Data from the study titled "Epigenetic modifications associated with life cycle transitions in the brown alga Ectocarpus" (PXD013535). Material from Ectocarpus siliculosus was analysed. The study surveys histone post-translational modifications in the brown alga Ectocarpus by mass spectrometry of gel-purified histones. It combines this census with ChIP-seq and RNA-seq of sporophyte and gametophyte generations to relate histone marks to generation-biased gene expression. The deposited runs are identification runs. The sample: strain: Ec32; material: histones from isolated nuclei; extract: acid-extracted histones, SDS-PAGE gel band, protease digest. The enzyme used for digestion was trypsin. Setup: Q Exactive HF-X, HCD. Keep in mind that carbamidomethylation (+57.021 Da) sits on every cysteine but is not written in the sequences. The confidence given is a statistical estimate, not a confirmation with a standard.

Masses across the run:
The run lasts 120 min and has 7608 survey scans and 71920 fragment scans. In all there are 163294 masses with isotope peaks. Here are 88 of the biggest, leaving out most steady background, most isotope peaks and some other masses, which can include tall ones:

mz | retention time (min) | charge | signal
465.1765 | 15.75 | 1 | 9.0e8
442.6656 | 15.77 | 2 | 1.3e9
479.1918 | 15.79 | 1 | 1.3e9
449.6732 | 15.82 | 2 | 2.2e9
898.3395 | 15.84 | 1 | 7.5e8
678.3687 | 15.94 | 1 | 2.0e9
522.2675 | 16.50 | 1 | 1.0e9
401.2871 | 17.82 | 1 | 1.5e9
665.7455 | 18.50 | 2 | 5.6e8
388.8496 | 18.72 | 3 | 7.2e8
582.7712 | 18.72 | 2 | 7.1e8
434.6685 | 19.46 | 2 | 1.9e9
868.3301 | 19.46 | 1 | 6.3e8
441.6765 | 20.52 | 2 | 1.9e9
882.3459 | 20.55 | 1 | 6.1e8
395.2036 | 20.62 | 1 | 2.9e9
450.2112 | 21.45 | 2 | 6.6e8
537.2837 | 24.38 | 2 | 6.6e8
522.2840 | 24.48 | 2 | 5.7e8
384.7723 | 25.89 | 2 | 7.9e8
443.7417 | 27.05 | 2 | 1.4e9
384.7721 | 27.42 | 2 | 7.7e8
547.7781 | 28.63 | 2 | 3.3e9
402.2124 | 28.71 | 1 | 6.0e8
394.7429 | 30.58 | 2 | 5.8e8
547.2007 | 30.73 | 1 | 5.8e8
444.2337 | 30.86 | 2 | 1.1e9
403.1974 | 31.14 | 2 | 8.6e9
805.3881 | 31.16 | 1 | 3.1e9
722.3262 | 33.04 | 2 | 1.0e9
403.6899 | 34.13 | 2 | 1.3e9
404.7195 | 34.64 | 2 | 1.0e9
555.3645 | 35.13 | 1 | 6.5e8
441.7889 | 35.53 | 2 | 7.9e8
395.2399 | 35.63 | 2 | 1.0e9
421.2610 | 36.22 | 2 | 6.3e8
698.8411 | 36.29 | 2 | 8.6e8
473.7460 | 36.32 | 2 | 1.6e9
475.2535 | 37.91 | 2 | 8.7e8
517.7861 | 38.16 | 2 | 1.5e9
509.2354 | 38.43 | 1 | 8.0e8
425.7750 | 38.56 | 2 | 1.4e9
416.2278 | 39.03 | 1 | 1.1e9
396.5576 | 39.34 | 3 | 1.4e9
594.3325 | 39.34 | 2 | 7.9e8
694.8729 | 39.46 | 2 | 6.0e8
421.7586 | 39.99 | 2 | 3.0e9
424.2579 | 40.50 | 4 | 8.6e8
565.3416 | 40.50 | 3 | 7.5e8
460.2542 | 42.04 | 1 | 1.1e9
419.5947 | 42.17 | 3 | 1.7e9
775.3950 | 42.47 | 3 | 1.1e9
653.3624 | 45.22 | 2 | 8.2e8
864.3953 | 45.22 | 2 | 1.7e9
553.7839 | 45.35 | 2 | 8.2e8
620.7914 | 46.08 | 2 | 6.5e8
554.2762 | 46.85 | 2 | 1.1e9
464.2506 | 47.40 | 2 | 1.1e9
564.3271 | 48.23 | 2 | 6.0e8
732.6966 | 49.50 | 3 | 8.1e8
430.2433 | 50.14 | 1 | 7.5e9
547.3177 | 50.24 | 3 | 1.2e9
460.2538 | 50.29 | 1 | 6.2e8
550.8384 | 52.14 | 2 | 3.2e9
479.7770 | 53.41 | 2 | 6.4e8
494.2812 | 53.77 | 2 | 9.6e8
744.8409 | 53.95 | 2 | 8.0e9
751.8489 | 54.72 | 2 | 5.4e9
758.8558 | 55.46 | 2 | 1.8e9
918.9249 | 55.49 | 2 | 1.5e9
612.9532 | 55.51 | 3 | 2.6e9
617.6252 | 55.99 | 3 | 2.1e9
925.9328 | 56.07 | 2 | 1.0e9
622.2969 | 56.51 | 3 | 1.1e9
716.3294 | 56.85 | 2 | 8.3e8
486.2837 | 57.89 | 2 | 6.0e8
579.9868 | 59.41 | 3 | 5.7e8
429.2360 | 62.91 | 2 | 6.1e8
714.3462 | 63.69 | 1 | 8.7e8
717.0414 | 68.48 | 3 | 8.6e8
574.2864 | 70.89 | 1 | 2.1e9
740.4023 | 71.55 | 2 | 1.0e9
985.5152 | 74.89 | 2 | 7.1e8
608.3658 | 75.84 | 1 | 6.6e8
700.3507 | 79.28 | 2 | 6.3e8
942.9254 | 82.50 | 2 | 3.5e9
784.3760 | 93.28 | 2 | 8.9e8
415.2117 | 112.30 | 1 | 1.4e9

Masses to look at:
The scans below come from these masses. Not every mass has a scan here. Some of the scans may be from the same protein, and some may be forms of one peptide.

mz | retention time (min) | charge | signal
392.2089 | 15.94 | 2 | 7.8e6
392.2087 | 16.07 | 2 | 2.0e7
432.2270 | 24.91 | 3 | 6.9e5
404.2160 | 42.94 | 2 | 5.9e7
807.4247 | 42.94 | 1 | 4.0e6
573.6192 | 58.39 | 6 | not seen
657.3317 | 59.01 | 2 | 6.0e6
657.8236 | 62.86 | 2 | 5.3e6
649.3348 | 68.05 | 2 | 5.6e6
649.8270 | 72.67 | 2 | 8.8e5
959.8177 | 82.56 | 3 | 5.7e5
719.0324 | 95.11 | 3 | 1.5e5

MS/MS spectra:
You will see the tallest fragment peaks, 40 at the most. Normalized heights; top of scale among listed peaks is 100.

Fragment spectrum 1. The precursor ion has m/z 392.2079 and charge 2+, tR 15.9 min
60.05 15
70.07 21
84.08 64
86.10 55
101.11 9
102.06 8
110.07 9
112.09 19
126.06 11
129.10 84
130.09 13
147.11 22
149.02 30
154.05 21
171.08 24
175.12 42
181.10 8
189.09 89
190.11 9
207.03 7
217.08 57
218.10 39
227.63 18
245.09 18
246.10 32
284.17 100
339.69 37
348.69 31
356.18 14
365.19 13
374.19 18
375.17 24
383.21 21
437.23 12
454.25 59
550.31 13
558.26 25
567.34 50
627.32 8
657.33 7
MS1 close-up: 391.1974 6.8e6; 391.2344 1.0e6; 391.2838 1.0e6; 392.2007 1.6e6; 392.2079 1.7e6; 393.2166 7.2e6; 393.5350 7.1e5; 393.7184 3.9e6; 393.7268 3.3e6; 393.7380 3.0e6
Peak assignments:
175.12 y1
454.25 y4
227.63 y4++
567.34 y5
284.17 y5++
348.69 y6++
217.08 b2
437.23 y4-NH3
550.31 y5-NH3
339.69 y6-H2O++
60.05 a1
189.09 a2
86.10 immonium L/I
102.06 immonium E
110.07 immonium H
112.09 immonium R-NH3
Match: SEIAAHR (45%); SEAIAHR (15%)

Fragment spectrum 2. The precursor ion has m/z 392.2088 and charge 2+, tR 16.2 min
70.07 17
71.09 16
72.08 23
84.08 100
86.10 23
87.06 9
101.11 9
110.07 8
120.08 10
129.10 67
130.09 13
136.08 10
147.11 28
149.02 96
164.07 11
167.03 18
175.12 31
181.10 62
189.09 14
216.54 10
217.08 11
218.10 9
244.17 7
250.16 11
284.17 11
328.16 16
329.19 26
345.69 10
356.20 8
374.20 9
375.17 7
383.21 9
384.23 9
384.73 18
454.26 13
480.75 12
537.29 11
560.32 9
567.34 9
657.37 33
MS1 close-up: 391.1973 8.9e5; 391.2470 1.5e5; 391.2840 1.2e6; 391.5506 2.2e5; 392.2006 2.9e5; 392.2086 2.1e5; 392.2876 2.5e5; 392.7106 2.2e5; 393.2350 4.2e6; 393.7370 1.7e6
Peak assignments:
175.12 y1
567.34 y5
284.17 y5++
217.08 b2
189.09 a2
86.10 immonium L/I
110.07 immonium H
Match: SEAIAHR (30%)
From: E2 ubiquitin-conjugating enzyme (Esi_0096_0018, D7G983), if the peptide is right

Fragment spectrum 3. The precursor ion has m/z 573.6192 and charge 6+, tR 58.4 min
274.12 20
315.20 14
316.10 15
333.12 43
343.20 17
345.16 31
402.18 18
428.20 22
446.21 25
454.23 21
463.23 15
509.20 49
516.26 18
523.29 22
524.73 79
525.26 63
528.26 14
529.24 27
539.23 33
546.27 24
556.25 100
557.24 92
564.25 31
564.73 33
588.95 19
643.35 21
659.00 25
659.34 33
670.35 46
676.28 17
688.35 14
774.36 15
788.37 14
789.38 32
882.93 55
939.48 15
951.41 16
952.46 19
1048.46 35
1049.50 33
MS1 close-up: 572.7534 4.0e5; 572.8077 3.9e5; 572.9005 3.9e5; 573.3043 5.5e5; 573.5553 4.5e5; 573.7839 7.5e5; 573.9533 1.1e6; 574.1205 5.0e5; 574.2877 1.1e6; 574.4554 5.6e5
Peak assignments: -
Match: unknown

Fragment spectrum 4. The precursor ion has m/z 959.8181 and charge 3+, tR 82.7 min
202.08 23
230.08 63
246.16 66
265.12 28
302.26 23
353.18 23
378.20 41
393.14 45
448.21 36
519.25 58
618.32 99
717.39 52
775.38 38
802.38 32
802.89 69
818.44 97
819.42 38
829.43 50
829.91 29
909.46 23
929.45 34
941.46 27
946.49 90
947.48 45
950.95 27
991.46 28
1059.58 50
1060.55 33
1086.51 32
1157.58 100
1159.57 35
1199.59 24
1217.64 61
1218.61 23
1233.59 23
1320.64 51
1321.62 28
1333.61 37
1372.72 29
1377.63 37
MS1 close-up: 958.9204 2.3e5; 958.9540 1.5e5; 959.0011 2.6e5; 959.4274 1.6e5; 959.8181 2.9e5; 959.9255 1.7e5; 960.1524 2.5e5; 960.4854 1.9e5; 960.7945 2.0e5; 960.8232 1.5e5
Peak assignments:
246.16 y2
448.21 y4
519.25 y5
618.32 y6
717.39 y7
818.44 y8
946.49 y9
1059.58 y10
1217.64 y12
265.12 b2
378.20 b3
991.46 b8
1233.59 b10
1377.63 b12
Match: TYLVQQEELEGSPSVSALQTVVASDAR (99%)
From: ABC transporter domain-containing protein (Esi_0042_0065, D7G0X5)

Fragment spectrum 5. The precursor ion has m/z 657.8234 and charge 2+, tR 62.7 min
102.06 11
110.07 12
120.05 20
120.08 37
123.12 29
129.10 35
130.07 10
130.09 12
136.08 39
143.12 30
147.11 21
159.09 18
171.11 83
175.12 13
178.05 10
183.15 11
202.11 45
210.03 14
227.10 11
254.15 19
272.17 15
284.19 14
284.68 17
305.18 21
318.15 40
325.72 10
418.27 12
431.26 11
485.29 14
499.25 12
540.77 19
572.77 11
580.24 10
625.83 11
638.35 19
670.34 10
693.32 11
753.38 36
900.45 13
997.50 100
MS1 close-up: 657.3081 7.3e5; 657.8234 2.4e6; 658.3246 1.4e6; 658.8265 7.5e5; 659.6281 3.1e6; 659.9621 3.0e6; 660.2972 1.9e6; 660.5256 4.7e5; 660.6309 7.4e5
Peak assignments:
147.11 y1
305.18 y3
418.27 y4
638.35 y6
753.38 y7
900.45 y8
997.50 y9
499.25 y9++
572.77 y10++
171.11 b2
318.15 b3
129.10 y1-H2O
130.09 y1-NH3
540.77 y10-CH4SO++
254.15 b3-CH4SO
143.12 a2
625.83 precursor-CH4SO++
580.24 internal-PFN(deam)GY
693.32 internal-PFN(deam)GYI
120.08 immonium F
136.08 immonium Y
Match: GLM(ox)PFN(deam)GYISAK (99%)
From: Eukaryotic elongation factor-1 B beta (EEF1Bbeta, D8LPS7)

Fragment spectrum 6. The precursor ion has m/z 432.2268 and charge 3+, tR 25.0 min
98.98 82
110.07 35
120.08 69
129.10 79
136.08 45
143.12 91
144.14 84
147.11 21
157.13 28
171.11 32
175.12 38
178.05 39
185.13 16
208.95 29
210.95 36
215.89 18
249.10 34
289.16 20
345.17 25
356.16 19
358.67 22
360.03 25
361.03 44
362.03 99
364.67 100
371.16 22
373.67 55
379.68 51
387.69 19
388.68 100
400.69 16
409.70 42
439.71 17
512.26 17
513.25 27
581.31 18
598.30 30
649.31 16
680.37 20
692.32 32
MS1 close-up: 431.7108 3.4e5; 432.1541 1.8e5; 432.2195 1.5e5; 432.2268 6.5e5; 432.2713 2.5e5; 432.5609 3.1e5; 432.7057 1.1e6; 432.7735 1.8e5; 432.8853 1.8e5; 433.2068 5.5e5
Peak assignments:
175.12 y1
512.26 y4
649.31 y5
439.71 y7++
513.25 y8++
598.30 y10++
129.10 a2
110.07 immonium H
120.08 immonium F
Match: VGLFTQHHAER (99%)
From: ABC transporter domain-containing protein (Esi_0042_0065, D7G0X5)

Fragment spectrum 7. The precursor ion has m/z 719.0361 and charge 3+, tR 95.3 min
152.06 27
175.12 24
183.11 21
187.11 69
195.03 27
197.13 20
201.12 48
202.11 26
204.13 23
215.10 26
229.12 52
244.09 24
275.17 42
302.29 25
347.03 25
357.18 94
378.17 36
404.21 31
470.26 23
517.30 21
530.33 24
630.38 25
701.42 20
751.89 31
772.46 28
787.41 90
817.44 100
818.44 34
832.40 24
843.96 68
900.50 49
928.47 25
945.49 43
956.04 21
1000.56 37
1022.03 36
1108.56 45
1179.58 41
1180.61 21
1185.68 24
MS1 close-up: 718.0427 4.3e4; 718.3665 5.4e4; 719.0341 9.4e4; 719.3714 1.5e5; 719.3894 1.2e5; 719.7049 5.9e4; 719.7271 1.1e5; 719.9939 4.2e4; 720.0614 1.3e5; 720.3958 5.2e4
Peak assignments:
175.12 y1
530.33 y4
817.44 y7
945.49 y8
1108.56 y9
1179.58 y10
215.10 b2
378.17 b3
928.47 y8-NH3
187.11 a2
Match: DVYVEGVTLAYQGTELLER (90%)
From: ABC transporter domain-containing protein (Esi_0042_0065, D7G0X5)
Likely interfering peptide: LDQLIADMAGKDIAALIEAGK, charge 3, m/z 719.39; its peaks: y2 204.13, b2 229.12, y3 275.17, b3 357.18, y4 404.21, b4 470.26, y6 630.38, y7 701.42, y8 772.46, y12 1185.68

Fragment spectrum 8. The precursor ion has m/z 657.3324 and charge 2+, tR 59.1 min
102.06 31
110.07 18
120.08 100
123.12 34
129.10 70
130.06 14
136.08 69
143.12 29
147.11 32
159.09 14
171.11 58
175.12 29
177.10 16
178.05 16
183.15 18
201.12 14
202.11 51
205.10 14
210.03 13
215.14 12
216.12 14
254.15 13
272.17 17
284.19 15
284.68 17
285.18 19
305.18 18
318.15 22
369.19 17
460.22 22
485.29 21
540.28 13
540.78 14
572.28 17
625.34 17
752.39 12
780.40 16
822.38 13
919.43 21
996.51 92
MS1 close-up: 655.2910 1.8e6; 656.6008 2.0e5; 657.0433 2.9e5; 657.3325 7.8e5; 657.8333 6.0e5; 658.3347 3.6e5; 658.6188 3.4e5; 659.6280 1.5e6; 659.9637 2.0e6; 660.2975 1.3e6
Against scan 5, this peptide measures about 0.98 Da lighter. Recurring here: scan 5's b2, b3, y1 and y3. Moved by the same mass, divided by the ion's charge: scan 5's y7 to 752.39, y9 to 996.51, y10++ to 572.28.
Peak assignments:
147.11 y1
305.18 y3
752.39 y7
996.51 y9
572.28 y10++
171.11 b2
318.15 b3
129.10 y1-H2O
201.12 y2-NH3
540.28 y10-CH4SO++
143.12 a2
120.08 immonium F
136.08 immonium Y
540.78 y10-CH4SO++ isotope
Match: GLM(ox)PFNGYISAK (90%)
From: Eukaryotic elongation factor-1 B beta (EEF1Bbeta, D8LPS7)

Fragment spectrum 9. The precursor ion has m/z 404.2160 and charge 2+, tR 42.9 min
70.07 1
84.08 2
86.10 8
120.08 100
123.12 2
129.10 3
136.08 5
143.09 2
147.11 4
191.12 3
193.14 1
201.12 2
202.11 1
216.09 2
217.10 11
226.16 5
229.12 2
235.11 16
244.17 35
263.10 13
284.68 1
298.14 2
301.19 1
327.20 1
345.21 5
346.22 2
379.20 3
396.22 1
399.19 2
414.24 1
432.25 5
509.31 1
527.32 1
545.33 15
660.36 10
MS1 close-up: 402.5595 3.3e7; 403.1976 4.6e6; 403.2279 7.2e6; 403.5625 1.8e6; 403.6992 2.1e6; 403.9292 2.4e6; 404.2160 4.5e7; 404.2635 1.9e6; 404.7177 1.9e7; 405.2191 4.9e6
Peak assignments:
147.11 y1
244.17 y2
345.21 y3
432.25 y4
545.33 y5
660.36 y6
263.10 b2
129.10 y1-H2O
226.16 y2-H2O
327.20 y3-H2O
414.24 y4-H2O
527.32 y5-H2O
235.11 a2
201.12 internal-LS
229.12 internal-DL
70.07 immonium P
84.08 immonium K-NH3
86.10 immonium L/I
120.08 immonium F
Match: FDLSTPK (99%)
From: Eukaryotic elongation factor-1 B beta (EEF1Bbeta, D8LPS7)

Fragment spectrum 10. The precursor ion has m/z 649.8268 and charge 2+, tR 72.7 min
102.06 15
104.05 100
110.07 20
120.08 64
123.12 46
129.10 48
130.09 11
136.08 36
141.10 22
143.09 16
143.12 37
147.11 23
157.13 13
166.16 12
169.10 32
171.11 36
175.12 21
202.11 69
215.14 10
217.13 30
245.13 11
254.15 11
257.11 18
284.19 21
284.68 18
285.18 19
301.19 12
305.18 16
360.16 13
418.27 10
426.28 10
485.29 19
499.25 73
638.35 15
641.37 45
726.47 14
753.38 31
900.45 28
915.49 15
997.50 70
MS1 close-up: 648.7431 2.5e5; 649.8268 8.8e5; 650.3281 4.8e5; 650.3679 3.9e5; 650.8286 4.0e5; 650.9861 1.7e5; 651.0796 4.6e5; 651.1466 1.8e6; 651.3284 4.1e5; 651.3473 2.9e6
Relative to scan 5, this peptide measures about 15.99 Da lighter. Shared peaks include scan 5's y1, y3, y4, y6, y7, y8, y9 and y9++.
Peak assignments:
147.11 y1
305.18 y3
418.27 y4
638.35 y6
753.38 y7
900.45 y8
997.50 y9
499.25 y9++
171.11 b2
129.10 y1-H2O
130.09 y1-NH3
143.12 a2
360.16 internal-PFN(deam)
104.05 immonium M
120.08 immonium F
136.08 immonium Y
Match: GLMPFN(deam)GYISAK (99%)
From: Eukaryotic elongation factor-1 B beta (EEF1Bbeta, D8LPS7)

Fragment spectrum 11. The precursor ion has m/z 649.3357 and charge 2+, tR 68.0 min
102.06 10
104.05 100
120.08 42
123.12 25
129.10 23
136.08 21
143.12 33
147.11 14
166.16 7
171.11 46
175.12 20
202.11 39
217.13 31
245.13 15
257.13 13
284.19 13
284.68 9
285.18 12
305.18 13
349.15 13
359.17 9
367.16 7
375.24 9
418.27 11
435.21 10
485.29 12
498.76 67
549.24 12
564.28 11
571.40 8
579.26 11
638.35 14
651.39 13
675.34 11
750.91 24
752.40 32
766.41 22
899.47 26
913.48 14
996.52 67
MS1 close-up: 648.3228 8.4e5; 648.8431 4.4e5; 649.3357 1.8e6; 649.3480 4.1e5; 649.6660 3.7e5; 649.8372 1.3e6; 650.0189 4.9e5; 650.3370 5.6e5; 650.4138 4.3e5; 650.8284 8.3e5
Compared with scan 10, this peptide measures about 0.98 Da lighter. The peaks in common include scan 10's b2, y1, y3, y4 and y6. Shifted by that mass, divided by the ion's charge: scan 10's y7 to 752.40, y8 to 899.47, y9 to 996.52, y9++ to 498.76.
Peak assignments:
147.11 y1
305.18 y3
418.27 y4
638.35 y6
752.40 y7
899.47 y8
996.52 y9
498.76 y9++
564.28 y10++
171.11 b2
129.10 y1-H2O
143.12 a2
217.13 internal-PF-CO
245.13 internal-PF
359.17 internal-PFN
579.26 internal-PFNGY
104.05 immonium M
120.08 immonium F
136.08 immonium Y
Match: GLMPFNGYISAK (99%)
From: Eukaryotic elongation factor-1 B beta (EEF1Bbeta, D8LPS7)

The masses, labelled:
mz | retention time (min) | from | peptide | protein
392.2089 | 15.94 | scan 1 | SEIAAHR (only a guess) | -
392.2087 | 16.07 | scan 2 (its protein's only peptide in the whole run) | SEAIAHR (only a guess) | E2 ubiquitin-conjugating enzyme (D7G983), if the peptide is right (rests on one peptide)
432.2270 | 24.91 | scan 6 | VGLFTQHHAER | ABC transporter domain-containing protein (D7G0X5)
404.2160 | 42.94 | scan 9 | FDLSTPK | EEF1Bbeta
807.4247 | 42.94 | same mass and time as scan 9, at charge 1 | FDLSTPK | EEF1Bbeta
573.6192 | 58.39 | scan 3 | unknown | -
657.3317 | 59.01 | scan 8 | GLM(ox)PFNGYISAK | EEF1Bbeta
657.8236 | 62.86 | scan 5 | GLM(ox)PFN(deam)GYISAK | EEF1Bbeta
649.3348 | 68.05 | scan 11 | GLMPFNGYISAK | EEF1Bbeta
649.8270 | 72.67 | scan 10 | GLMPFN(deam)GYISAK | EEF1Bbeta
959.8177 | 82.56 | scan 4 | TYLVQQEELEGSPSVSALQTVVASDAR | ABC transporter domain-containing protein (D7G0X5)
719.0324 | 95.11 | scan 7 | DVYVEGVTLAYQGTELLER | ABC transporter domain-containing protein (D7G0X5)

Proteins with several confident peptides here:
- Scans 4, 6 and 7: 3 peptides of ABC transporter domain-containing protein (Esi_0042_0065, D7G0X5). These scans cover residues 37-55, 97-123 and 540-550 of its 720 residues.
- Scans 5, 8, 9, 10 and 11: 2 peptides of Eukaryotic elongation factor-1 B beta (EEF1Bbeta, D8LPS7). These scans cover residues 5-23 of its 232 residues.